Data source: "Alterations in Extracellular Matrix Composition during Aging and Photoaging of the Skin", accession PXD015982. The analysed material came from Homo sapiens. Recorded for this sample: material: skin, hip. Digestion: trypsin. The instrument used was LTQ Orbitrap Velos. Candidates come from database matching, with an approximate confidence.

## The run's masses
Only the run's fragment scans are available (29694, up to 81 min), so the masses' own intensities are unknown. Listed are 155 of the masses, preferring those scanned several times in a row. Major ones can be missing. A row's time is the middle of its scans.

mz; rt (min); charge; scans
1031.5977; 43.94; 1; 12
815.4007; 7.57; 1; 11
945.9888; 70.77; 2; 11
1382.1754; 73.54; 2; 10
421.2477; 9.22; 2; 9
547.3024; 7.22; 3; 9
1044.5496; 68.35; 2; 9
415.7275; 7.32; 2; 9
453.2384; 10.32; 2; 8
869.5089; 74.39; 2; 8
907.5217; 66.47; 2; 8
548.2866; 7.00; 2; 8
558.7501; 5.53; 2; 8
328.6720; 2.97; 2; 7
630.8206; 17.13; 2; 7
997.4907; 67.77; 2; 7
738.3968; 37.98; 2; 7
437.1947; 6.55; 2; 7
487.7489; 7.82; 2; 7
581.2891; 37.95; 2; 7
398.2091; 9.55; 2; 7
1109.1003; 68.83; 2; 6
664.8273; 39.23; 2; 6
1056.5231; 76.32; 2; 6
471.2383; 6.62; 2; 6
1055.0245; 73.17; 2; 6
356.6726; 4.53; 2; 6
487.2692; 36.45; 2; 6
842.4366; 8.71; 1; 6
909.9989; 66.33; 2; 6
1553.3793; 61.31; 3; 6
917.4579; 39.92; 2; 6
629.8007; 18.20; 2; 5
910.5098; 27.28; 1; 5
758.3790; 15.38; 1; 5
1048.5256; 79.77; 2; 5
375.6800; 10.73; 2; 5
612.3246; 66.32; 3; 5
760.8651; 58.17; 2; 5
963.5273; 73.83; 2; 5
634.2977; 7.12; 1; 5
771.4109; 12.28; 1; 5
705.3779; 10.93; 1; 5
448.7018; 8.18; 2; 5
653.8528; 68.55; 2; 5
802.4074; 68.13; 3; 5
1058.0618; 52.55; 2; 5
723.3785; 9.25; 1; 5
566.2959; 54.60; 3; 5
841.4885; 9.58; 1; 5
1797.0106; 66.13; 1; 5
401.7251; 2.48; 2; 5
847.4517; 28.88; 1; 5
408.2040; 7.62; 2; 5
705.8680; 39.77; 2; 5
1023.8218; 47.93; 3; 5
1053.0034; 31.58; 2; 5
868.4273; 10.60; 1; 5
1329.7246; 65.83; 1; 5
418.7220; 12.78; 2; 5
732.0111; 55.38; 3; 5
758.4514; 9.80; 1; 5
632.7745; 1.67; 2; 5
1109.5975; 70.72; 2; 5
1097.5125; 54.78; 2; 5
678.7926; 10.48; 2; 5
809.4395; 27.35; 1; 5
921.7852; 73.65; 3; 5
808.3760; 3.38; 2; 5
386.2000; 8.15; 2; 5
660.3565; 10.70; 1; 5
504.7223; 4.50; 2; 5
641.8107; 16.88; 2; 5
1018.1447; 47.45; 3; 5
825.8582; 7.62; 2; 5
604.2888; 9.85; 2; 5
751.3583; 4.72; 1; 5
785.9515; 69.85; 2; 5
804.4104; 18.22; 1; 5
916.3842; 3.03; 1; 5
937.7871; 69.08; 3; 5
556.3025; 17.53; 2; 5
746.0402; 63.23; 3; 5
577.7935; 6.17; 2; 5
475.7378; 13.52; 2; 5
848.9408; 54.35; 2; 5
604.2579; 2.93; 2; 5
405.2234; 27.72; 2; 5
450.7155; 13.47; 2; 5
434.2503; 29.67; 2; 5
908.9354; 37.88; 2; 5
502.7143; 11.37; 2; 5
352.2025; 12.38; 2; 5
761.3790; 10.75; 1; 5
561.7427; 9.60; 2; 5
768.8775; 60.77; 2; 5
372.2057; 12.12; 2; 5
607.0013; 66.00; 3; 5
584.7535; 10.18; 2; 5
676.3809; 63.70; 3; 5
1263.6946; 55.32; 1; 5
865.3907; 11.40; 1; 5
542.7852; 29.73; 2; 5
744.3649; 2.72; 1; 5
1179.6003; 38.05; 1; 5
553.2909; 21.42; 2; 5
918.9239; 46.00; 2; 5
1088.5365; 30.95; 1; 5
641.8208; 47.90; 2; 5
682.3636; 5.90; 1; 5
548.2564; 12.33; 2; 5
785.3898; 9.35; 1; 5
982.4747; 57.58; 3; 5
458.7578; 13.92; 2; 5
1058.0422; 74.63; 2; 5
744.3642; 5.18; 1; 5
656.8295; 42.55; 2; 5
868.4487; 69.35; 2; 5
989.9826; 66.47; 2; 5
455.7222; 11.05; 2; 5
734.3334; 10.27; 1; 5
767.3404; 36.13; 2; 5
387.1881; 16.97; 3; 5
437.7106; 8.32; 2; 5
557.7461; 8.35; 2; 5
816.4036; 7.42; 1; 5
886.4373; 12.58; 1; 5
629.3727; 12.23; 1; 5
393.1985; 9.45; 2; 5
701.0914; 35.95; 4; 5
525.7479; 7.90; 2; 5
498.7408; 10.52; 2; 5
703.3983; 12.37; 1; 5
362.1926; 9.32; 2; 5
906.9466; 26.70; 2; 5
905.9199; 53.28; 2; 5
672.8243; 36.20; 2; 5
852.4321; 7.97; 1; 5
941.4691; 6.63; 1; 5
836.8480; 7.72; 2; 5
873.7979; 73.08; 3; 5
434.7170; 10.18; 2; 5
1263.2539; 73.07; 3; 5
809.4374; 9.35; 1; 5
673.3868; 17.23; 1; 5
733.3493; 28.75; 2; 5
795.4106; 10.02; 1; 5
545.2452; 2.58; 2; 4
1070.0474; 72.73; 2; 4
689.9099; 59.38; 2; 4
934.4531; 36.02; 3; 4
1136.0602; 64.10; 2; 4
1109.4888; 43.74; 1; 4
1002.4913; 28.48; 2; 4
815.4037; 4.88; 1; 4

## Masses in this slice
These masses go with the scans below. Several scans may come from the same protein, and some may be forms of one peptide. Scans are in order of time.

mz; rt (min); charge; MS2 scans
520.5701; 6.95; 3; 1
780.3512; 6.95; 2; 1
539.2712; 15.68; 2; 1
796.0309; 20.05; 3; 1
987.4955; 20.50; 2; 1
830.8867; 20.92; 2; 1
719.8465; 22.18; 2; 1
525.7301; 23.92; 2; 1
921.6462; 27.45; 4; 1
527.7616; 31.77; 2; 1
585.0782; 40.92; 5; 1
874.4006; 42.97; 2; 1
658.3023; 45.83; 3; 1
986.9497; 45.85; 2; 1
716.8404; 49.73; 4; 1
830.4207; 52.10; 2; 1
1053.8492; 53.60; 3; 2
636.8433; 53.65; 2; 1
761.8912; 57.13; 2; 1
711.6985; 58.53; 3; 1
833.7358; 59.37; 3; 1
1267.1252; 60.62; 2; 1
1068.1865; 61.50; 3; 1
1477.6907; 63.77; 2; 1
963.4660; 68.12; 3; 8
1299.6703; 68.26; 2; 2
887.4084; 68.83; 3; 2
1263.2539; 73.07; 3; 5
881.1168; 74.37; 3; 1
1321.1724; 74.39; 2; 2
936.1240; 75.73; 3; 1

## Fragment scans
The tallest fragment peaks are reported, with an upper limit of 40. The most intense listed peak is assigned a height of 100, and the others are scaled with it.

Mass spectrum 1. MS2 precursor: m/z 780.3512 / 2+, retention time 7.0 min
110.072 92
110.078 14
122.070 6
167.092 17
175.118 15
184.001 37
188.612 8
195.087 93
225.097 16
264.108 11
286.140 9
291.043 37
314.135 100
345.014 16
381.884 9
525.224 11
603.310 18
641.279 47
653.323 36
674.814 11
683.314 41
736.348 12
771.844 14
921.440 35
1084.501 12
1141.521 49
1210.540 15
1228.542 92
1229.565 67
Annotation:
175.12	y1 +R
736.35	y7
921.44	y9 +GQ
1084.50	y10 +Y
1141.52	y11 +G
1228.54	y12 +S
683.31	y13^2 +H
195.09	b2 +HG
1210.54	y12-H2O
314.14	b3-H2O
167.09	a2
771.84	precursor-NH3^2
225.10	internal-HS
110.07	imm(H)
Putative peptide: HGHSGYGQSTQTGSR
Certainty: 0.99

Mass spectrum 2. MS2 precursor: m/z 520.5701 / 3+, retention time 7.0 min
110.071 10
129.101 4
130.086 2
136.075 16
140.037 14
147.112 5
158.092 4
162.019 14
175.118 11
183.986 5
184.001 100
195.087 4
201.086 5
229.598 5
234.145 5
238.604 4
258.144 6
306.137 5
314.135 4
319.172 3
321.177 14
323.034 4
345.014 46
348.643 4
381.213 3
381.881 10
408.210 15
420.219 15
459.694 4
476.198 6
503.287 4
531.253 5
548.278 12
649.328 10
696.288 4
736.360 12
Same neutral mass as scan 1, at another charge and at about the same time. Shared peaks include scan 1's b2, y1 and y7.
Annotation:
175.12	y1 +R
319.17	y3 +GS
420.22	y4 +T
548.28	y5 +Q
649.33	y6 +T
736.36	y7 +S
195.09	b2 +HG
476.20	b5 +HSG
238.60	b5^2
696.29	b7 +YG
348.64	b7^2
158.09	y1-NH3
531.25	y5-NH3
314.14	b3-H2O
201.09	b4-H2O^2
229.60	b5-H2O^2
110.07	imm(H)
136.08	imm(Y)
Putative peptide: HGHSGYGQSTQTGSR
Certainty: 0.99

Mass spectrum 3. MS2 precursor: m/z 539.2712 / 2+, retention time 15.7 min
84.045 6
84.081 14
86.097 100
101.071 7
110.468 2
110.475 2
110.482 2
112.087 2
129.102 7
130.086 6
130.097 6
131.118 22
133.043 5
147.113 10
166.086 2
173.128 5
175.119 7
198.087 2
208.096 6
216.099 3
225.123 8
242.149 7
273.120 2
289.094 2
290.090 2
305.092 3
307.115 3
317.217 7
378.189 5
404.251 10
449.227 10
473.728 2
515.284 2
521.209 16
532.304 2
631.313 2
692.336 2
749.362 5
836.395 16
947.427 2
Annotation:
147.11	y1 +K
317.22	y3 +GI
404.25	y4 +S
532.30	y5 +Q
692.34	y6 +C[Carbamidomethyl]
749.36	y7 +G
836.40	y8 +S
242.15	b2 +IQ
129.10	y1-H2O
130.09	y1-NH3
515.28	y5-NH3
947.43	y9-NH3
473.73	y9-H2O^2
225.12	b2-NH3
198.09	internal-QS-H2O
216.10	internal-QS
273.12	internal-QSG
289.09	internal-C[Carbamidomethyl]Q
305.09	internal-SGC[Carbamidomethyl]
84.05	imm(Q-NH3)
84.08	imm(K-NH3)
86.10	imm(L/I)
101.07	imm(Q)
133.04	imm(C(cam))
Putative peptide: IQSGC[Carbamidomethyl]QSGIK
Certainty: 0.99

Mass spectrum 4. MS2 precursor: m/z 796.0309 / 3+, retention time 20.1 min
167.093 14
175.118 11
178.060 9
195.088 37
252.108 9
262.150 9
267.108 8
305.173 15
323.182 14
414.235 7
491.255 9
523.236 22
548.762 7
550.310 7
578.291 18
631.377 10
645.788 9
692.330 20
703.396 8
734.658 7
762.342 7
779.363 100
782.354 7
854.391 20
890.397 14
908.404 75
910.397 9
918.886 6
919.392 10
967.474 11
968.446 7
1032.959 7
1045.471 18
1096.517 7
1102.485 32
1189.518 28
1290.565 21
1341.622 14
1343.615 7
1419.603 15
Annotation:
175.12	y1 +R
262.15	y2 +S
491.26	y4 +TQ
578.29	y5 +S
692.33	y6 +N
779.36	y7 +S
908.40	y8 +E
1045.47	y9 +H
523.24	y9^2
1102.49	y10 +G
1189.52	y11 +S
1290.57	y12 +T
645.79	y12^2
1419.60	y13 +E
918.89	y17^2
323.18	b3 +KGH
550.31	b6 +GGL
854.39	b9 +SC[Carbamidomethyl]G
967.47	b10 +L
1096.52	b11 +E
548.76	b11^2
1341.62	b14 +TSG
762.34	y7-NH3
890.40	y8-H2O
305.17	b3-H2O
167.09	internal-GH-CO
195.09	internal-GH
252.11	internal-GHG
267.11	internal-HE
919.39	y17^2 isotope
Putative peptide: KGHGGLSC[Carbamidomethyl]GLETSGHESNSTQSR
Certainty: 0.99

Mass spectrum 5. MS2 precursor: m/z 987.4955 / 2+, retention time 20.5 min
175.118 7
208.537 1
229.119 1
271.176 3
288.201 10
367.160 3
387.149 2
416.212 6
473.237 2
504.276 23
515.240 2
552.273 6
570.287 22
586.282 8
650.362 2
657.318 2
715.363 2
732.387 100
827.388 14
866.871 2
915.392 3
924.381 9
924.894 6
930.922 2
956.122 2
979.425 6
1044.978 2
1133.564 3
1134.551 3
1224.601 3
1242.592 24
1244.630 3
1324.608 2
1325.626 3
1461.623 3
Annotation: none made
Putative peptide: no confident match

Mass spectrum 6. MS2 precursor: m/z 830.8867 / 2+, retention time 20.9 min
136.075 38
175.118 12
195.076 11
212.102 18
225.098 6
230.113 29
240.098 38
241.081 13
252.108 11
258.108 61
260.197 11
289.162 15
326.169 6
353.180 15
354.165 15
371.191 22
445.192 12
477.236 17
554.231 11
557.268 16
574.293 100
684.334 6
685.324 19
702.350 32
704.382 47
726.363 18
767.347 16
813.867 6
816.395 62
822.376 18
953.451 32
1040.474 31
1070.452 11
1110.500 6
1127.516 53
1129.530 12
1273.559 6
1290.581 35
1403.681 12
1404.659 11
Annotation:
175.12	y1 +R
289.16	y3 +GG
477.24	y5 +ST
574.29	y6 +P
702.35	y7 +Q
816.40	y8 +N
953.45	y9 +H
1127.52	y11 +SS
1290.58	y12 +Y
258.11	b2 +QE
371.19	b3 +I
557.27	y6-NH3
684.33	y7-H2O
685.32	y7-NH3
1273.56	y12-NH3
240.10	b2-H2O
241.08	b2-NH3
353.18	b3-H2O
354.17	b3-NH3
1070.45	b9-NH3
230.11	a2
822.38	precursor-NH3^2
225.10	internal-SH
252.11	internal-HN
136.08	imm(Y)
Putative peptide: QEIYSSHNQPSTGGR
Certainty: 0.99

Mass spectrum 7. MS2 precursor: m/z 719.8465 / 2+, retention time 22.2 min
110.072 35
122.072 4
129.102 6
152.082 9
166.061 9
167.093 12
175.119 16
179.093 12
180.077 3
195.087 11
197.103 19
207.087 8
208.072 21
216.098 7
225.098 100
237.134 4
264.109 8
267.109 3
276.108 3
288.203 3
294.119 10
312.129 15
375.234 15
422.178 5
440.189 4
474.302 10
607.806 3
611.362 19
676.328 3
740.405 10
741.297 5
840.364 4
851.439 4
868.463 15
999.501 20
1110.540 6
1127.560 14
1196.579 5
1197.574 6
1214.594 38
Annotation:
175.12	y1 +R
288.20	y2 +L
375.23	y3 +S
474.30	y4 +V
611.36	y5 +H
740.41	y6 +E
868.46	y7 +Q
999.50	y8 +M
1127.56	y9 +Q
1214.59	y10 +S
607.81	y10^2
676.33	y11^2 +H
225.10	b2 +SH
312.13	b3 +S
440.19	b4 +Q
851.44	y7-NH3
1110.54	y9-NH3
1196.58	y10-H2O
1197.57	y10-NH3
207.09	b2-H2O
294.12	b3-H2O
422.18	b4-H2O
197.10	a2
216.10	internal-SQ
237.13	internal-HV
267.11	internal-EH
110.07	imm(H)
Putative peptide: SHSQMQEHVSLR
Certainty: 0.99

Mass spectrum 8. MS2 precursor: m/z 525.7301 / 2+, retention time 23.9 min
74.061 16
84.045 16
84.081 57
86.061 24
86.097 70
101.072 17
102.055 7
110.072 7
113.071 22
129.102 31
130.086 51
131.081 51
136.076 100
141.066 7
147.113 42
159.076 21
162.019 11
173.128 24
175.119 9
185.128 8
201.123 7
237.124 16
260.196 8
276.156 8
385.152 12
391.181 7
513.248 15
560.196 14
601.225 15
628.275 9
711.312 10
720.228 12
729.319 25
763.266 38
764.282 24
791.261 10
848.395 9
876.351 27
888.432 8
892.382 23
Annotation:
147.11	y1 +K
260.20	y2 +I
628.28	y5 +D[Cation:Na]C[Carbamidomethyl]A
729.32	y6 +T
892.38	y7 +Y
159.08	b2 +GT
560.20	b5 +YTD[Cation:Na]
720.23	b6 +C[Carbamidomethyl]
791.26	b7 +A
129.10	y1-H2O
130.09	y1-NH3
711.31	y6-H2O
141.07	b2-H2O
131.08	a2
763.27	a7
185.13	internal-AI
74.06	imm(T)
84.08	imm(K-NH3)
86.10	imm(L/I)
136.08	imm(Y)
Putative peptide: GTYTDC[Carbamidomethyl]AIK with a sodium ion in place of a proton (+21.982 Da); the site is not settled
Certainty: 0.90

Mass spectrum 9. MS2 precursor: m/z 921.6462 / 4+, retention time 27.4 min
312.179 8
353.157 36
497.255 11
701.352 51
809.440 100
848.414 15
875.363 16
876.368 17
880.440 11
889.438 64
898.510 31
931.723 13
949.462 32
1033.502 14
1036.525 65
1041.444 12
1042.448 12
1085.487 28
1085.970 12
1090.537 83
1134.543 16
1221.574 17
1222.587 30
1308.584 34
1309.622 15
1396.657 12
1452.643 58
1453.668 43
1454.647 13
Annotation:
312.18	y2 +HR
497.26	y4 +GQ
701.35	y6 +GF
848.41	y7 +F
949.46	y8 +T
1134.54	y10 +GQ
1221.57	y11 +S
1308.58	y12 +S
1452.64	y14 +GS
1041.44	y20^2
353.16	b3 +SHQ
875.36	b8
876.37	b8 isotope
Putative peptide: SHQSSYGQHGSGSSQSSGYGQHGSSSGQTFGFGQHR
Certainty: 0.90

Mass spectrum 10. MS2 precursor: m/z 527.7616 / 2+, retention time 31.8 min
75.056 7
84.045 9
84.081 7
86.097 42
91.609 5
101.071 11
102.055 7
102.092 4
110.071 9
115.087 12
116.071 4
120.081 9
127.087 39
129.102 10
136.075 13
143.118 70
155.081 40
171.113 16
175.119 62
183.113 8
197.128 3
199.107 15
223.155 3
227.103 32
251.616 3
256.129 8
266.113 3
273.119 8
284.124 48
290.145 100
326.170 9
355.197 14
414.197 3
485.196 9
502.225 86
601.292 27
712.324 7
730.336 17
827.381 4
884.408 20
Annotation:
175.12	y1 +R
290.15	y2 +D
502.23	y4 +PD
601.29	y5 +V
730.34	y6 +E
827.38	y7 +P
414.20	y7^2
884.41	y8 +G
171.11	b2 +GI
273.12	y2-NH3
485.20	y4-NH3
712.32	y6-H2O
143.12	a2
127.09	internal-GP-CO
155.08	internal-GP
197.13	internal-VP
199.11	internal-PE-CO
227.10	internal-PE
266.11	internal-GPE-H2O
284.12	internal-GPE
326.17	internal-PEV
84.05	imm(E-H2O)
86.10	imm(L/I)
102.06	imm(E)
Putative peptide: GIGPEVPDDR
Certainty: 0.99

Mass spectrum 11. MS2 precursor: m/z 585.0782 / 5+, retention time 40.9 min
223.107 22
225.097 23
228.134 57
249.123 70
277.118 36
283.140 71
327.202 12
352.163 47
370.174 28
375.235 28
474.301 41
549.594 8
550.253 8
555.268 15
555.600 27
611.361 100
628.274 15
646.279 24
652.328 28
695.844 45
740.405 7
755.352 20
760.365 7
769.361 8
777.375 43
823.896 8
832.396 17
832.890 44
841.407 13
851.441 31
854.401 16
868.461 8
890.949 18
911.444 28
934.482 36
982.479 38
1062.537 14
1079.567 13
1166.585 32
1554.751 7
Annotation:
375.24	y3 +SLR
474.30	y4 +V
611.36	y5 +H
740.41	y6 +E
868.46	y7 +Q
277.12	b2 +FE
646.28	b6
854.40	b15^2
851.44	y7-NH3
982.48	y8-NH3
628.27	b6-H2O
249.12	a2
228.13	internal-VQ
283.14	internal-PGQ
327.20	internal-VVQ
370.17	internal-PGQS
Putative peptide: FEPGQSYAGVVQYSH[Carbamidomethyl]SQMQEHVSLR
Certainty: 0.30

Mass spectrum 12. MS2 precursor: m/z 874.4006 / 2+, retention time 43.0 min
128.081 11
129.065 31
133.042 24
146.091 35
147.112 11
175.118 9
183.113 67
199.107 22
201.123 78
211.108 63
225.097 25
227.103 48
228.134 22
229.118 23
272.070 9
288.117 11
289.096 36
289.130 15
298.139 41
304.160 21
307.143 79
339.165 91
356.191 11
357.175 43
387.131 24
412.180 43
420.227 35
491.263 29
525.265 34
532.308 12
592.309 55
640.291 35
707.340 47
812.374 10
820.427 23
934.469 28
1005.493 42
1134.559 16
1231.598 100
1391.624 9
Annotation:
147.11	y1 +K
307.14	y2 +C[Carbamidomethyl]
420.23	y3 +L
491.26	y4 +A
592.31	y5 +T
707.34	y6 +D
820.43	y7 +I
934.47	y8 +N
1005.49	y9 +A
1134.56	y10 +E
1231.60	y11 +P
1391.62	y12 +C[Carbamidomethyl]
229.12	b2 +EV
357.18	b3 +Q
289.13	y2-H2O
211.11	b2-H2O
339.17	b3-H2O
201.12	a2
199.11	internal-PE-CO
227.10	internal-PE
228.13	internal-VQ
288.12	internal-DTA
289.10	internal-QC[Carbamidomethyl]
298.14	internal-PEA
387.13	internal-C[Carbamidomethyl]PE
412.18	internal-PEAN
525.27	internal-PEANI
640.29	internal-PEANID
133.04	imm(C(cam))
Putative peptide: EVQC[Carbamidomethyl]PEANIDTALC[Carbamidomethyl]K
Certainty: 0.99

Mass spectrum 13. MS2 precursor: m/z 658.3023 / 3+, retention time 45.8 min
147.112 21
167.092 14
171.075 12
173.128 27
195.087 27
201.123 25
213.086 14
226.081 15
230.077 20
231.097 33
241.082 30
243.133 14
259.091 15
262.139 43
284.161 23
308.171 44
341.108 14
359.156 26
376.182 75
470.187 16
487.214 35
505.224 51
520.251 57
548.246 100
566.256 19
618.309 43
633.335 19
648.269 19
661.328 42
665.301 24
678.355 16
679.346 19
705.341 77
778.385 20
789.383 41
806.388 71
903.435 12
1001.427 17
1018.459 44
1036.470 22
Annotation:
147.11	y1 +K
262.14	y2 +D
376.18	y3 +N
505.22	y4 +E
618.31	y5 +L
705.34	y6 +S
806.39	y7 +T
259.09	b2 +EE
566.26	b5 +LGH
679.35	b6 +L
1036.47	b9 +QND
359.16	y3-NH3
487.21	y4-H2O
241.08	b2-H2O
548.25	b5-H2O
661.33	b6-H2O
789.38	b7-H2O
903.44	b8-H2O
1018.46	b9-H2O
231.10	a2
167.09	internal-GH-CO
173.13	internal-SL-CO
195.09	internal-GH
201.12	internal-SL
230.08	internal-ND
243.13	internal-EL
308.17	internal-LGH
Putative peptide: EELGHLQNDMTSLENDK
Certainty: 0.99

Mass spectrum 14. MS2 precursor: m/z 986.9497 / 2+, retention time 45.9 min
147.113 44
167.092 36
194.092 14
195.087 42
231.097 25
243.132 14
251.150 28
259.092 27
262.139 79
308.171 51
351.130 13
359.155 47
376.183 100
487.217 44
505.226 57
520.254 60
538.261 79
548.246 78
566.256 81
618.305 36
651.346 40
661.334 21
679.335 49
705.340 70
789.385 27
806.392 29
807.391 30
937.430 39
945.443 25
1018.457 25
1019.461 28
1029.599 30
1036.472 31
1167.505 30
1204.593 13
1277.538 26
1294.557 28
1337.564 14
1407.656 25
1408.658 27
Same neutral mass as scan 13, in a different charge state and at about the same time. Shared peaks include scan 13's b9, y1, y2, y3, y4, y5, y6 and y7.
Annotation:
147.11	y1 +K
262.14	y2 +D
376.18	y3 +N
505.23	y4 +E
618.31	y5 +L
705.34	y6 +S
806.39	y7 +T
937.43	y8 +M
1294.56	y11 +QND
1407.66	y12 +L
259.09	b2 +EE
566.26	b5 +LGH
679.34	b6 +L
807.39	b7 +Q
1036.47	b9 +ND
1167.51	b10 +M
359.16	y3-NH3
487.22	y4-H2O
1277.54	y11-NH3
548.25	b5-H2O
661.33	b6-H2O
789.39	b7-H2O
1018.46	b9-H2O
1337.56	b12-H2O
231.10	a2
538.26	a5
651.35	a6
167.09	internal-GH-CO
195.09	internal-GH
243.13	internal-EL
251.15	internal-HL
308.17	internal-LGH
1019.46	b9-H2O isotope
1408.66	y12 isotope
Putative peptide: EELGHLQNDMTSLENDK
Certainty: 0.99

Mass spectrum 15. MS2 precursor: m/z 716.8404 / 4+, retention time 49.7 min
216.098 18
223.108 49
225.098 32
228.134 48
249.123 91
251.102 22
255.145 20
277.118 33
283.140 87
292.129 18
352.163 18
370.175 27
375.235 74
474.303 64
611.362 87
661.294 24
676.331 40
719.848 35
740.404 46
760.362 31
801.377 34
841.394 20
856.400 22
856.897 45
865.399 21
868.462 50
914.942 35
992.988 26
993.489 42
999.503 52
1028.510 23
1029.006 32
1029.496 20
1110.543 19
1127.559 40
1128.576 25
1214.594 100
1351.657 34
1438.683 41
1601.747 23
Relative to scan 7, the neutral mass is about 1425.65 Da heavier. The peaks in common include that scan's y4, y5, y6, y7, y8, y9, y10 and y11^2.
Annotation:
375.24	y3 +SLR
474.30	y4 +V
611.36	y5 +H
740.40	y6 +E
868.46	y7 +Q
999.50	y8 +M
1127.56	y9 +Q
1214.59	y10 +S
1351.66	y11 +H
676.33	y11^2
1438.68	y12 +S
719.85	y12^2
1601.75	y13 +Y
801.38	y13^2
865.40	y14^2 +Q
914.94	y15^2 +V
992.99	y17^2 +GV
1028.51	y18^2 +A
277.12	b2 +FE
1110.54	y9-NH3
856.40	y14-H2O^2
856.90	y14-NH3^2
249.12	a2
216.10	internal-QS
223.11	internal-SY-CO
225.10	internal-SH
228.13	internal-VQ
251.10	internal-SY
283.14	internal-PGQ
292.13	internal-QY
993.49	y17^2 isotope
1029.01	y18^2 isotope
Putative peptide: FEPGQSYAGVVQYSHSQMQEHVSLR
Certainty: 0.99

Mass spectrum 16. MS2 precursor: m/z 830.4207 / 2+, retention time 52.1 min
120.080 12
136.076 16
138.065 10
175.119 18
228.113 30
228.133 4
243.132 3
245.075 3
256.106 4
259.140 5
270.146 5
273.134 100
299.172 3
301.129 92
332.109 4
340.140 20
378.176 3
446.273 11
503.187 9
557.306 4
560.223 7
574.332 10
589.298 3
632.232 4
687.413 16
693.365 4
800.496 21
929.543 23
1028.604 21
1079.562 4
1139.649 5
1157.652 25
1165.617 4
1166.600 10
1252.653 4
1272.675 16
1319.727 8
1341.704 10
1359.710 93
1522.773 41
Annotation:
175.12	y1 +R
446.27	y4 +GLT
574.33	y5 +Q
687.41	y6 +I
800.50	y7 +I
929.54	y8 +E
1028.60	y9 +V
1157.65	y10 +E
1272.68	y11 +D
1359.71	y12 +S
1522.77	y13 +Y
301.13	b2 +HY
503.19	b4 +SD
632.23	b5 +E
259.14	y2-NH3
557.31	y5-NH3
1139.65	y10-H2O
1341.70	y12-H2O
273.13	a2
243.13	internal-EI
245.08	internal-DE
299.17	internal-IQG
332.11	internal-SDE
136.08	imm(Y)
Putative peptide: HYSDEVEIIQGLTR
Certainty: 0.99

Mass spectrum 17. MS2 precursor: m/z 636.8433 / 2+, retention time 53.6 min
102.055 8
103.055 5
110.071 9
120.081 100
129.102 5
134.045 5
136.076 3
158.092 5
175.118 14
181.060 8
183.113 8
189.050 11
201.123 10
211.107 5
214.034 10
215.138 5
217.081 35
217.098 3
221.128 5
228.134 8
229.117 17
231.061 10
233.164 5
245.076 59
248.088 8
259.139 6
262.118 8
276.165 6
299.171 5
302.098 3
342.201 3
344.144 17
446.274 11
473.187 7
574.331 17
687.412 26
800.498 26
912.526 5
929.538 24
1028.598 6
Relative to scan 16, the neutral mass is about 387.15 Da lighter. Recurring here: scan 16's y1, y4, y5, y6, y7, y8 and y9. Moved by the same mass: that scan's b5 to 245.08 (b2 here).
Annotation:
175.12	y1 +R
276.17	y2 +T
446.27	y4 +GL
574.33	y5 +Q
687.41	y6 +I
800.50	y7 +I
929.54	y8 +E
1028.60	y9 +V
245.08	b2 +DE
344.14	b3 +V
473.19	b4 +E
158.09	y1-NH3
259.14	y2-NH3
217.08	a2
201.12	internal-EV-CO
211.11	internal-EV-H2O
215.14	internal-LT
229.12	internal-EV
299.17	internal-IQG
342.20	internal-VEI
102.06	imm(E)
Putative peptide: DEVEIIQGLTR
Certainty: 0.99

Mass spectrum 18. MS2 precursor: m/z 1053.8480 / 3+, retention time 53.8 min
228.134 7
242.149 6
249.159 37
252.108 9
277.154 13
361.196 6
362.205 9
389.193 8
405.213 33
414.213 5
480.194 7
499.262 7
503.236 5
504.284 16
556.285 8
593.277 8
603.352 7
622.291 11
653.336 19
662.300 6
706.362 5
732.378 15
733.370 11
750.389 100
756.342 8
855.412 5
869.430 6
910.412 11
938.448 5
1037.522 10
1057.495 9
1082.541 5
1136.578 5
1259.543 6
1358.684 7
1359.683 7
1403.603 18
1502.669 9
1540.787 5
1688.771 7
Annotation:
362.21	y3 +NTK
499.26	y4 +H
556.29	y5 +G
653.34	y6 +P
750.39	y7 +P
910.41	y8 +C[Carbamidomethyl]
1057.50	y9 +F
1259.54	y11 +SD
1403.60	y13 +GS
1502.67	y14 +V
1688.77	y16 +SV
277.15	b2 +YI
405.21	b3 +Q
504.28	b4 +V
603.35	b5 +V
1358.68	b11
732.38	y7-H2O
733.37	y7-NH3
1540.79	b13-H2O
249.16	a2
228.13	internal-QV
242.15	internal-IQ
252.11	internal-HN
389.19	internal-PPGH
414.21	internal-YLH
480.19	internal-HNNN
503.24	internal-PPGHN
1359.68	b11 isotope
Putative peptide: YIQVVYLHNNNISVVGSSDFC[Carbamidomethyl]PPGHNTK
Certainty: 0.99

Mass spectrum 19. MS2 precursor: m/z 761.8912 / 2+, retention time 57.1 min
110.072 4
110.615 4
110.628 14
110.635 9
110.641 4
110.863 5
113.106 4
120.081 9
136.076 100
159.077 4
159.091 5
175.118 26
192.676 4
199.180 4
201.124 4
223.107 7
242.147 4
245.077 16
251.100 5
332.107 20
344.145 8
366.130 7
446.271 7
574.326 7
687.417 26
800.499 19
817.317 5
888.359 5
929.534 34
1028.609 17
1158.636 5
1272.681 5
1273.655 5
Relative to scan 16, this peptide measures about 137.06 Da lighter. The peaks in common include scan 16's y1, y4, y5, y6, y7, y8, y9 and y11. Moved by the same mass: scan 16's b4 to 366.13 (b3 here).
Annotation:
175.12	y1 +R
446.27	y4 +GLT
574.33	y5 +Q
687.42	y6 +I
800.50	y7 +I
929.53	y8 +E
1028.61	y9 +V
1272.68	y11 +DE
251.10	b2 +YS
366.13	b3 +D
223.11	a2
242.15	internal-IQ
245.08	internal-DE
332.11	internal-SDE
344.15	internal-DEV
136.08	imm(Y)
Putative peptide: YSDEVEIIQGLTR
Certainty: 0.99

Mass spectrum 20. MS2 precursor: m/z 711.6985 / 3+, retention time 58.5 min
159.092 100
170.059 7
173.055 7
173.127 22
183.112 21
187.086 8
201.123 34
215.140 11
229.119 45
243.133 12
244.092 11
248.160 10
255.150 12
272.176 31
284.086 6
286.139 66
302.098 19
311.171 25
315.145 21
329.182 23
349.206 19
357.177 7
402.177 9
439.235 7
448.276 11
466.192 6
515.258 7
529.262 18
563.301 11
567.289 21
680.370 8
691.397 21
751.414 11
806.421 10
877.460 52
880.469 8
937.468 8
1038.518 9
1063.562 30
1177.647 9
Annotation:
248.16	y2 +TK
349.21	y3 +T
448.28	y4 +V
563.30	y5 +D
691.40	y6 +K
806.42	y7 +D
877.46	y8 +A
439.24	y8^2
1063.56	y10 +SV
229.12	b2 +LD
286.14	b3 +G
357.18	b4 +A
201.12	a2
329.18	a4
173.06	internal-DG
215.14	internal-LE-CO
243.13	internal-LE
244.09	internal-DGA
284.09	internal-EGD-H2O
302.10	internal-EGD
315.15	internal-GAW
159.09	imm(W)
Putative peptide: LDGAWLEGDLSVADKDVTTK
Certainty: 0.90

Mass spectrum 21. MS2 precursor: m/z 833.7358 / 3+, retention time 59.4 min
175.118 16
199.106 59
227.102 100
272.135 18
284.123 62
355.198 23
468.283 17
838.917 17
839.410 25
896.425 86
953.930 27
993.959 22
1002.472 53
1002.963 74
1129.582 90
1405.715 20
Annotation:
175.12	y1 +R
1129.58	y10
1405.72	y12 +FE
838.92	y14^2 +RD
896.43	y15^2 +D
953.93	y16^2 +D
1002.47	y17^2 +P
993.96	y17-NH3^2
199.11	internal-PE-CO
227.10	internal-PE
272.14	internal-DR
284.12	internal-GPE
355.20	internal-PSLG
Putative peptide: IGPEVPDDRDFEPSLGPVC[Carbamidomethyl]PFR
Certainty: 0.90

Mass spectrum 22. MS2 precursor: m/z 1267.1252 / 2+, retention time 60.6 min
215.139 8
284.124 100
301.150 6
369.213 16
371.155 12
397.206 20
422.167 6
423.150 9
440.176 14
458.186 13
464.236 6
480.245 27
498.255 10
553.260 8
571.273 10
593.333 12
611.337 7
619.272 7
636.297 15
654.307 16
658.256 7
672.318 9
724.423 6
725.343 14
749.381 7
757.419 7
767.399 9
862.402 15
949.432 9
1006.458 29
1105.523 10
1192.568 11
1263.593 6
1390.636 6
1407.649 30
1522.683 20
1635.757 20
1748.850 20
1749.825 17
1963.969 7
Annotation:
464.24	y4
725.34	y6 +NF
862.40	y7 +H
949.43	y8 +S
1006.46	y9 +G
1105.52	y10 +V
1192.57	y11 +S
1263.59	y12 +A
1407.65	y14 +GS
1522.68	y15 +D
1635.76	y16 +L
1748.85	y17 +L
458.19	b5
571.27	b6 +I
672.32	b7 +T
1390.64	y14-NH3
440.18	b5-H2O
553.26	b6-H2O
654.31	b7-H2O
767.40	b8-H2O
215.14	internal-IT
284.12	internal-PAD
371.16	internal-SPAD
397.21	internal-PADI
498.26	internal-PADIT
611.34	internal-PADITI
Putative peptide: SSPADITILLDGSASVGSHNFDTTK
Certainty: 0.99

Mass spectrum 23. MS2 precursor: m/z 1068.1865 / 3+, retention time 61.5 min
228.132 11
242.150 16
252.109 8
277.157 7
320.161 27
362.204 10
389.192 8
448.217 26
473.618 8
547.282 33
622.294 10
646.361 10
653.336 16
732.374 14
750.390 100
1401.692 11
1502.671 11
Annotation:
362.20	y3 +NTK
653.34	y6 +PGH
750.39	y7 +P
1502.67	y14
320.16	b2 +[Carbamyl]-YI
448.22	b3 +Q
547.28	b4 +V
646.36	b5 +V
1401.69	b11
732.37	y7-H2O
242.15	internal-IQ
252.11	internal-HN
277.16	internal-YL
389.19	internal-PPGH
Putative peptide: [Carbamyl]-YIQVVYLHNNNISVVGSSDFC[Carbamidomethyl]PPGHNTK
Certainty: 0.40

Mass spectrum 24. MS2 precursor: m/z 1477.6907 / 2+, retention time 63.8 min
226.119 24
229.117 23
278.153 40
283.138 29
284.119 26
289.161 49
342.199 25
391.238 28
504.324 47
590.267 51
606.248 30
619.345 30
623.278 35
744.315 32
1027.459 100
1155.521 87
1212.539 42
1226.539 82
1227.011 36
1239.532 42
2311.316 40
Annotation:
278.15	y2 +MK
391.24	y3 +I
504.32	y4 +I
619.35	y5 +D
284.12	b3 +GPE
623.28	b7
1027.46	b11
1155.52	b12 +Q
1212.54	b13 +G
606.25	b7-NH3
226.12	internal-PQ
229.12	internal-LD
283.14	internal-GPQ
342.20	internal-ILD
590.27	internal-PP[Oxidation]GHQG
Putative peptide: GPEGPQGPP[Oxidation]GHQGPP[Oxidation]GPDEC[Carbamidomethyl]EILDIIMK
Certainty: 0.30

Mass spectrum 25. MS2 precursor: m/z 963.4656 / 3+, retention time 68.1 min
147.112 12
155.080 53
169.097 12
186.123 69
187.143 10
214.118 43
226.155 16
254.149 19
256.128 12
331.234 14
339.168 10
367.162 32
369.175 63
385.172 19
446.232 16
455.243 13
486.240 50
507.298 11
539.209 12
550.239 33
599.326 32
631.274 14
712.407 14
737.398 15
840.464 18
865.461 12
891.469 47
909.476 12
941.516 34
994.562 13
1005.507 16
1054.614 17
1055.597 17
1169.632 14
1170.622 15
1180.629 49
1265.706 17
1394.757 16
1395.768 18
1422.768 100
Annotation: none made
Putative peptide: no reliable match

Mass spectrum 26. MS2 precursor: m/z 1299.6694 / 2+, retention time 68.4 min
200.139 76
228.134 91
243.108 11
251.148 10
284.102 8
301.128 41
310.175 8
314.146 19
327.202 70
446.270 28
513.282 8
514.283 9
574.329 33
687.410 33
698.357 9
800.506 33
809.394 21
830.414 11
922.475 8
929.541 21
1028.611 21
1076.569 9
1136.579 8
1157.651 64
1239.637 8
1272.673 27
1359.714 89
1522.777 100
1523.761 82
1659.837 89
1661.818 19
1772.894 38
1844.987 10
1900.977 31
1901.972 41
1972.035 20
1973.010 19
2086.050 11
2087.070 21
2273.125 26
Relative to scan 16, the neutral mass is about 938.50 Da heavier. Shared peaks include scan 16's y6, y7, y8, y9, y10, y11, y12 and y13. Shifted by that mass: scan 16's b2 to 1239.64 (b11 here).
Annotation:
446.27	y4
574.33	y5 +Q
687.41	y6 +I
800.51	y7 +I
929.54	y8 +E
1028.61	y9 +V
1157.65	y10 +E
1272.67	y11 +D
1359.71	y12 +S
1522.78	y13 +Y
1659.84	y14 +H
830.41	y14^2
1772.89	y15 +L
922.48	y16^2 +A
1900.98	y17 +G
1972.04	y18 +A
2086.05	y19 +N
1136.58	y20^2 +W
228.13	b2 +NL
327.20	b3 +V
513.28	b4 +W
698.36	b6 +NA
1076.57	b10
1239.64	b11 +Y
310.18	b3-NH3
809.39	b8-NH3
200.14	a2
243.11	internal-NAG
251.15	internal-LH
301.13	internal-WN
314.15	internal-NAGA
1901.97	y17 isotope
2087.07	y19 isotope
Putative peptide: NLVWNAGALHYSDEVEIIQGLTR
Certainty: 0.99

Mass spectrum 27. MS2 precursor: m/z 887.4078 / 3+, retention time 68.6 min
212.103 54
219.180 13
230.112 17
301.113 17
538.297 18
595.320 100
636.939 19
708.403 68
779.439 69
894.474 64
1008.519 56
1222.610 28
Annotation:
538.30	y4
595.32	y5 +G
708.40	y6 +L
779.44	y7 +A
894.47	y8 +D
1008.52	y9 +N
1222.61	y11 +DV
230.11	b3 +ASA
212.10	b3-H2O
301.11	internal-NDA
Putative peptide: ASAVDAM[Oxidation]DFINDATDVNDALGYVTR
Certainty: 0.90

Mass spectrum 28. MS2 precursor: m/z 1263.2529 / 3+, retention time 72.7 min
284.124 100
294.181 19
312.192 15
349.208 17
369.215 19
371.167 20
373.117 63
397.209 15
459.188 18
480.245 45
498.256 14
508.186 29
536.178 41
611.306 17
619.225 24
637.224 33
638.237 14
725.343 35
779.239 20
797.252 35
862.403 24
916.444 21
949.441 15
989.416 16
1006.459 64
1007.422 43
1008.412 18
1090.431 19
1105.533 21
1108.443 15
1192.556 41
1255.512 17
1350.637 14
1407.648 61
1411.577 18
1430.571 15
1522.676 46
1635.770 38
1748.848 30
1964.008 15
Against scan 22, the neutral mass is about 1254.50 Da heavier. The peaks in common include scan 22's y8, y9, y10, y11, y14, y15, y16 and y17.
Annotation:
349.21	y3 +TTK
611.31	y5 +FD
725.34	y6 +N
862.40	y7 +H
949.44	y8 +S
1006.46	y9 +G
1105.53	y10 +V
1192.56	y11 +S
1350.64	y13 +SA
1407.65	y14 +G
1522.68	y15 +D
1635.77	y16 +L
1748.85	y17 +L
373.12	b3 +C[Carbamidomethyl]PD
536.18	b4 +Y
637.22	b5 +T
797.25	b6 +C[Carbamidomethyl]
1108.44	b9 +PIT
1255.51	b10 +F
989.42	y9-NH3
619.23	b5-H2O
779.24	b6-H2O
1090.43	b9-H2O
1411.58	b12-H2O
508.19	a4
284.12	internal-PAD
294.18	internal-PIT-H2O
312.19	internal-PIT
397.21	internal-PADI
498.26	internal-PADIT
Putative peptide: C[Carbamidomethyl]PDYTC[Carbamidomethyl]PITFSSPADITILLDGSASVGSHNFDTTK
Certainty: 0.99

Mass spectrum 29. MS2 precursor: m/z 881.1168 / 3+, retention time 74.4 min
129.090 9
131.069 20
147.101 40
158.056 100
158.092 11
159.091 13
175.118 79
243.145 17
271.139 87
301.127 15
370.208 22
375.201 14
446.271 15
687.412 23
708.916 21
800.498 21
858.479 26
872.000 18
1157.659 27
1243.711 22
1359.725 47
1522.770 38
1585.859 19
Annotation:
175.12	y1 +R
446.27	y4 +GLT
687.41	y6 +IQ
800.50	y7 +I
1157.66	y10 +EVE
1522.77	y13 +YSD
158.06	b1 +[Carbamyl]-N
271.14	b2 +L
370.21	b3 +V
158.09	y1-NH3
243.15	a2
301.13	internal-WN
159.09	imm(W)
Putative peptide: [Carbamyl]-NLVWNAGALHYSDEVEIIQGLTR
Certainty: 0.40

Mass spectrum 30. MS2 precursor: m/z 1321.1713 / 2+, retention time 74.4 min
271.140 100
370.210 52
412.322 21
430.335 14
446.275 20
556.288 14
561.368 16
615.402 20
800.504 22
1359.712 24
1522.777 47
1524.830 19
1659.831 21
Annotation:
446.28	y4
800.50	y7 +IIQ
1359.71	y12
1522.78	y13 +Y
1659.83	y14 +H
271.14	b2 +[Carbamyl]-NL
370.21	b3 +V
556.29	b4 +W
Putative peptide: [Carbamyl]-NLVWNAGALHYSDEVEIIQGLTR
Certainty: 0.40

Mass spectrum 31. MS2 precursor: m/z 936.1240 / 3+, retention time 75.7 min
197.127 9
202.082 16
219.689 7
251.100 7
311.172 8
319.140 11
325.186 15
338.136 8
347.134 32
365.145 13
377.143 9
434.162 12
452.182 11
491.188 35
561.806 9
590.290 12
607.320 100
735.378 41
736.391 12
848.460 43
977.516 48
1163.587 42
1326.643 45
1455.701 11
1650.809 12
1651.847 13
Annotation:
607.32	y5
735.38	y6 +Q
848.46	y7 +I
977.52	y8 +E
1163.59	y9 +W
1326.64	y10 +Y
1650.81	y13 +PVQ
202.08	b2 +[Carbamyl]-AS
365.15	b3 +Y
452.18	b4 +S
590.29	y5-NH3
347.13	b3-H2O
434.16	b4-H2O
491.19	b5-H2O
197.13	internal-PV
311.17	internal-NPV
325.19	internal-PVQ
338.14	internal-SYS
Putative peptide: [Carbamyl]-ASYSGVSLFSNPVQYWEIQPSTFR
Certainty: 0.40

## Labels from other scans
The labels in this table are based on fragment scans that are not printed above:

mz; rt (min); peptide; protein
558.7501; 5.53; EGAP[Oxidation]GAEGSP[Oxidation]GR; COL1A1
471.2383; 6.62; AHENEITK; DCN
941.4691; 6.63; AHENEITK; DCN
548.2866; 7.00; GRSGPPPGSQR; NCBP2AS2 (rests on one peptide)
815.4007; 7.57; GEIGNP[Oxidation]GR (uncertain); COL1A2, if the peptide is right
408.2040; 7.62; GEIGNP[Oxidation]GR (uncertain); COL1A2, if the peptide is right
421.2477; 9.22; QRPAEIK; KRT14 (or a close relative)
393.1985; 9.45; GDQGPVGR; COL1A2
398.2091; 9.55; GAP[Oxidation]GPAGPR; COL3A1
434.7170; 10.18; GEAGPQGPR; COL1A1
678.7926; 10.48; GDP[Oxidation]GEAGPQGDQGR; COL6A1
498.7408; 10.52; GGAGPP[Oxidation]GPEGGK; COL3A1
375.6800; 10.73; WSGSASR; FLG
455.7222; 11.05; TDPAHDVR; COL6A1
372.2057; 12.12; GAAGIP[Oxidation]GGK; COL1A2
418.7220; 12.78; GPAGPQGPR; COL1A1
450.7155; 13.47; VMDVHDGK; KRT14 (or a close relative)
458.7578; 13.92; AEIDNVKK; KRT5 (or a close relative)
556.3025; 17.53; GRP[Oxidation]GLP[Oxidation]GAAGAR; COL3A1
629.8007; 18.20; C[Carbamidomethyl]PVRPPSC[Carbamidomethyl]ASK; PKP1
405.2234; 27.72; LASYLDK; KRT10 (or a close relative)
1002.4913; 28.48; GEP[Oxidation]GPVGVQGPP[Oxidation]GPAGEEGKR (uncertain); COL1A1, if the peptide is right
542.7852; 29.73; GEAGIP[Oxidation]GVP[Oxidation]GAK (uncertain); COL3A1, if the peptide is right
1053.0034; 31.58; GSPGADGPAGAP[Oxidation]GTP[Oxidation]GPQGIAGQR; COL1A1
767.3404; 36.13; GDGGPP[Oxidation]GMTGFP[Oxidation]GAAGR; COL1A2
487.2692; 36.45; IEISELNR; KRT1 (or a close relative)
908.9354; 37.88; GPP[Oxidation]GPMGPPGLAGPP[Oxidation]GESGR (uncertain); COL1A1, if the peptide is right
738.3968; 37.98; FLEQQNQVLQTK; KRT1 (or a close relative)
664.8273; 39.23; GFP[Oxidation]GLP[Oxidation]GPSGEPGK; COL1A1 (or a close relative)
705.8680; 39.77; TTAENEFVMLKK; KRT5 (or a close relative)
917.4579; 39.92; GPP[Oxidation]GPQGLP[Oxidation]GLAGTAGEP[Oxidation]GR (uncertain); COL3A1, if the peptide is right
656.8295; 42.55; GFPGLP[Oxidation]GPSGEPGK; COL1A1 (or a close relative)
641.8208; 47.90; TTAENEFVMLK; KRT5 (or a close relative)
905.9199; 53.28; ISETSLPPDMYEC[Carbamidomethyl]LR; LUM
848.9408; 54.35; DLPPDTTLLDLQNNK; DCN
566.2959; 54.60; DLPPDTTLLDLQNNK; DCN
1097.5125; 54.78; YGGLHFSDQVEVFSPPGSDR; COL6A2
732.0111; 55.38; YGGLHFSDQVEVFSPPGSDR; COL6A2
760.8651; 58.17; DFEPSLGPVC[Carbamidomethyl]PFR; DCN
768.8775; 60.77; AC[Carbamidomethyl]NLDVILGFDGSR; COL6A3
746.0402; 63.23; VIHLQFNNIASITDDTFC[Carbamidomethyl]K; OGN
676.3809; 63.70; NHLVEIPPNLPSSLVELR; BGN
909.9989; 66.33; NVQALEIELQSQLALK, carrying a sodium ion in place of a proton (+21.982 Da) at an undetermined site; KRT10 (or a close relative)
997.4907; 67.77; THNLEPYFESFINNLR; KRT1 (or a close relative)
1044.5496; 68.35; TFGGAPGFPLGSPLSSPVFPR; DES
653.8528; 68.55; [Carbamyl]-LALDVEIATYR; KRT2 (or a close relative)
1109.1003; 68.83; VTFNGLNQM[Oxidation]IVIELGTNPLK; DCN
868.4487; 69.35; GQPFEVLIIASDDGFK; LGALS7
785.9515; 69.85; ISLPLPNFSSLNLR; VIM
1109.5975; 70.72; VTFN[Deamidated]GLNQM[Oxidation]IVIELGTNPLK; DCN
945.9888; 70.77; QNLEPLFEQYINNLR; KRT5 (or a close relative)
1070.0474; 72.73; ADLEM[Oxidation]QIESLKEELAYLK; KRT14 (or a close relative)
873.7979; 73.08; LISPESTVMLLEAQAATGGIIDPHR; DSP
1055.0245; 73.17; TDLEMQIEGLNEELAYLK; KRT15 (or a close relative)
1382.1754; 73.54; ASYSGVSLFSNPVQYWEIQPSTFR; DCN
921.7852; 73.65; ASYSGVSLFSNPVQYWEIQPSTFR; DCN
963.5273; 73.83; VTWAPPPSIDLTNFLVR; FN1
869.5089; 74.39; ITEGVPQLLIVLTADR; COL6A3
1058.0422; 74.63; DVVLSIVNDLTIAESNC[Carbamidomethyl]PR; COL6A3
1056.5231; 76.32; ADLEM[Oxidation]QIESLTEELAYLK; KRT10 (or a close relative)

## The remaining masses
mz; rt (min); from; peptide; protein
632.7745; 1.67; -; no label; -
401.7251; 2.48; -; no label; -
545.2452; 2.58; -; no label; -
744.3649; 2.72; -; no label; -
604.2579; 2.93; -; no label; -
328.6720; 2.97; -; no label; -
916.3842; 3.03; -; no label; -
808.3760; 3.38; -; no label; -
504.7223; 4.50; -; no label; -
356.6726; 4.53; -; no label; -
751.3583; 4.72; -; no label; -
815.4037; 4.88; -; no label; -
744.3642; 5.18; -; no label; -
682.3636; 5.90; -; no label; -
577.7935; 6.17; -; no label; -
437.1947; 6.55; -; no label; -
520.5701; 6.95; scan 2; HGHSGYGQSTQTGSR; FLG2
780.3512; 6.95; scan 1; HGHSGYGQSTQTGSR; FLG2
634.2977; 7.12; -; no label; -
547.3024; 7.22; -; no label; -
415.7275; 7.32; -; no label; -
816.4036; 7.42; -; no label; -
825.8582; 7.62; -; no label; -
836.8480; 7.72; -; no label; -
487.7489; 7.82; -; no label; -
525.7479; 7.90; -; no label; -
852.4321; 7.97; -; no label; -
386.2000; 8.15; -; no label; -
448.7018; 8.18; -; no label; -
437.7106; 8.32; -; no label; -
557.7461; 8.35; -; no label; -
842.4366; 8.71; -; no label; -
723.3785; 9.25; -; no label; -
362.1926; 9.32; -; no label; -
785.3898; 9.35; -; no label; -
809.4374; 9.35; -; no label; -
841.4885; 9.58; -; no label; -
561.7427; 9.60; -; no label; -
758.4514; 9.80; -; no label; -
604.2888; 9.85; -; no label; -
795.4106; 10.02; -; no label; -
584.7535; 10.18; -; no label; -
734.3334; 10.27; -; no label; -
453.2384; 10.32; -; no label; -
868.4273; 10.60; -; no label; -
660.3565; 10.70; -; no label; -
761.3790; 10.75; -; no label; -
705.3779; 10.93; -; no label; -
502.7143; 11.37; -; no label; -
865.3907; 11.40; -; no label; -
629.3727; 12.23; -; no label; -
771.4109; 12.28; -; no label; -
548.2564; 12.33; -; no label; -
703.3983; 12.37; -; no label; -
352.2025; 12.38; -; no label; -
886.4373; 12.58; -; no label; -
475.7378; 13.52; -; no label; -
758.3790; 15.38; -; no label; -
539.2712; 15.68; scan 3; IQSGC[Carbamidomethyl]QSGIK; FLG2
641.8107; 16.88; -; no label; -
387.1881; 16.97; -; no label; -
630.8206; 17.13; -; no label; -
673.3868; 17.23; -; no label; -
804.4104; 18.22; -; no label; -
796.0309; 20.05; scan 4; KGHGGLSC[Carbamidomethyl]GLETSGHESNSTQSR; FLG2
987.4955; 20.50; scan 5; no label; -
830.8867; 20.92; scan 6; QEIYSSHNQPSTGGR; POF1B
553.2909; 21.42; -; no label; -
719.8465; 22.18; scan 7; SHSQMQEHVSLR; COL6A1
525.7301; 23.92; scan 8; GTYTDC[Carbamidomethyl]AIK with a sodium ion in place of a proton (+21.982 Da); the site is not settled; COL6A1
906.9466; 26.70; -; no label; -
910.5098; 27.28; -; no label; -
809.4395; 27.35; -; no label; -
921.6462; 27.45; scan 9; SHQSSYGQHGSGSSQSSGYGQHGSSSGQTFGFGQHR; FLG2
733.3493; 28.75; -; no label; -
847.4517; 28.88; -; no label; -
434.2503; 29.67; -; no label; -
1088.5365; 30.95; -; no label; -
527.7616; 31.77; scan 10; GIGPEVPDDR; DCN
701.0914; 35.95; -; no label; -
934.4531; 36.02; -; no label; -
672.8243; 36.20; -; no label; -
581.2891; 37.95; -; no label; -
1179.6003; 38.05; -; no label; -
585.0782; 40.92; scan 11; FEPGQSYAGVVQYSH[Carbamidomethyl]SQMQEHVSLR (only a guess); COL6A1, if the peptide is right
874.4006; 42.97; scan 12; EVQC[Carbamidomethyl]PEANIDTALC[Carbamidomethyl]K; AHNAK2
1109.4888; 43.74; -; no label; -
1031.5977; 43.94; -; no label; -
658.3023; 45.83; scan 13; EELGHLQNDMTSLENDK; POF1B
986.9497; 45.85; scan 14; EELGHLQNDMTSLENDK; POF1B
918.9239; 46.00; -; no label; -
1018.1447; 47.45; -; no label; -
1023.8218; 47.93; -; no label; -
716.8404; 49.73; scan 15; FEPGQSYAGVVQYSHSQMQEHVSLR; COL6A1
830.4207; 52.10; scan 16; HYSDEVEIIQGLTR; COL6A1
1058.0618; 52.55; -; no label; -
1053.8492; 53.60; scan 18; YIQVVYLHNNNISVVGSSDFC[Carbamidomethyl]PPGHNTK; DCN
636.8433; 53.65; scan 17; DEVEIIQGLTR; COL6A1
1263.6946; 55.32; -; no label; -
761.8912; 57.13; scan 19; YSDEVEIIQGLTR; COL6A1
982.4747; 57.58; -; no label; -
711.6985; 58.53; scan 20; LDGAWLEGDLSVADKDVTTK; AHNAK2
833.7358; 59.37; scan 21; IGPEVPDDRDFEPSLGPVC[Carbamidomethyl]PFR; DCN
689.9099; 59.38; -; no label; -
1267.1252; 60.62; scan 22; SSPADITILLDGSASVGSHNFDTTK; COL6A1
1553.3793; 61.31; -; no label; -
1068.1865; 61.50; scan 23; [Carbamyl]-YIQVVYLHNNNISVVGSSDFC[Carbamidomethyl]PPGHNTK (only a guess); DCN, if the peptide is right
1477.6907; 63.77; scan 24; GPEGPQGPP[Oxidation]GHQGPP[Oxidation]GPDEC[Carbamidomethyl]EILDIIMK (only a guess); COL6A1, if the peptide is right
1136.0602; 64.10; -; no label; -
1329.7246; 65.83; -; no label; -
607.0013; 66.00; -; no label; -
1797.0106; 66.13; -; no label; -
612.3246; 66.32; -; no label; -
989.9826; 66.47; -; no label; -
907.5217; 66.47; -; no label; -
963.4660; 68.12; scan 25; no label; -
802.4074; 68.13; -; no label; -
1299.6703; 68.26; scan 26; NLVWNAGALHYSDEVEIIQGLTR; COL6A1
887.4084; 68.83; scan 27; ASAVDAM[Oxidation]DFINDATDVNDALGYVTR; COL6A1
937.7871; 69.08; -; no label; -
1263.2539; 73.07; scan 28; C[Carbamidomethyl]PDYTC[Carbamidomethyl]PITFSSPADITILLDGSASVGSHNFDTTK; COL6A1
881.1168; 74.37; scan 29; [Carbamyl]-NLVWNAGALHYSDEVEIIQGLTR (only a guess); COL6A1, if the peptide is right
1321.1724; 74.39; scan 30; [Carbamyl]-NLVWNAGALHYSDEVEIIQGLTR (only a guess); COL6A1, if the peptide is right
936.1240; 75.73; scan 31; [Carbamyl]-ASYSGVSLFSNPVQYWEIQPSTFR (only a guess); DCN, if the peptide is right
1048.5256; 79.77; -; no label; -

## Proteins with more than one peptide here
- Scans 1, 2, 3, 4 and 9: 4 peptides of Filaggrin-2 (FLG2, Q5D862). These scans cover residues 235-257, 313-322, 917-952 and 2307-2321 of its 2391 residues.
- Scans 6, 13 and 14: 2 peptides of Protein POF1B (POF1B, Q8WVV4). These scans cover residues 340-356 and 529-543 of its 589 residues.
- Scans 7, 8, 15, 16, 17, 19, 22, 26, 27 and 28: 10 peptides of Collagen alpha-1(VI) chain (COL6A1, P12109). These scans cover residues 83-105, 126-134, 653-677, 815-849 and 901-925 of its 1028 residues. Scans 11, 24, 29 and 30 may belong here too.
- Scans 10, 18 and 21: 3 peptides of Decorin (DCN, P07585). These scans cover residues 35-57 and 293-320 of its 359 residues. Scans 23 and 31 may belong here too.
- Scans 12 and 20: 2 peptides of Protein AHNAK2 (AHNAK2, Q8IVF2). These scans cover residues 2460-2479 and 5412-5426 of its 5795 residues.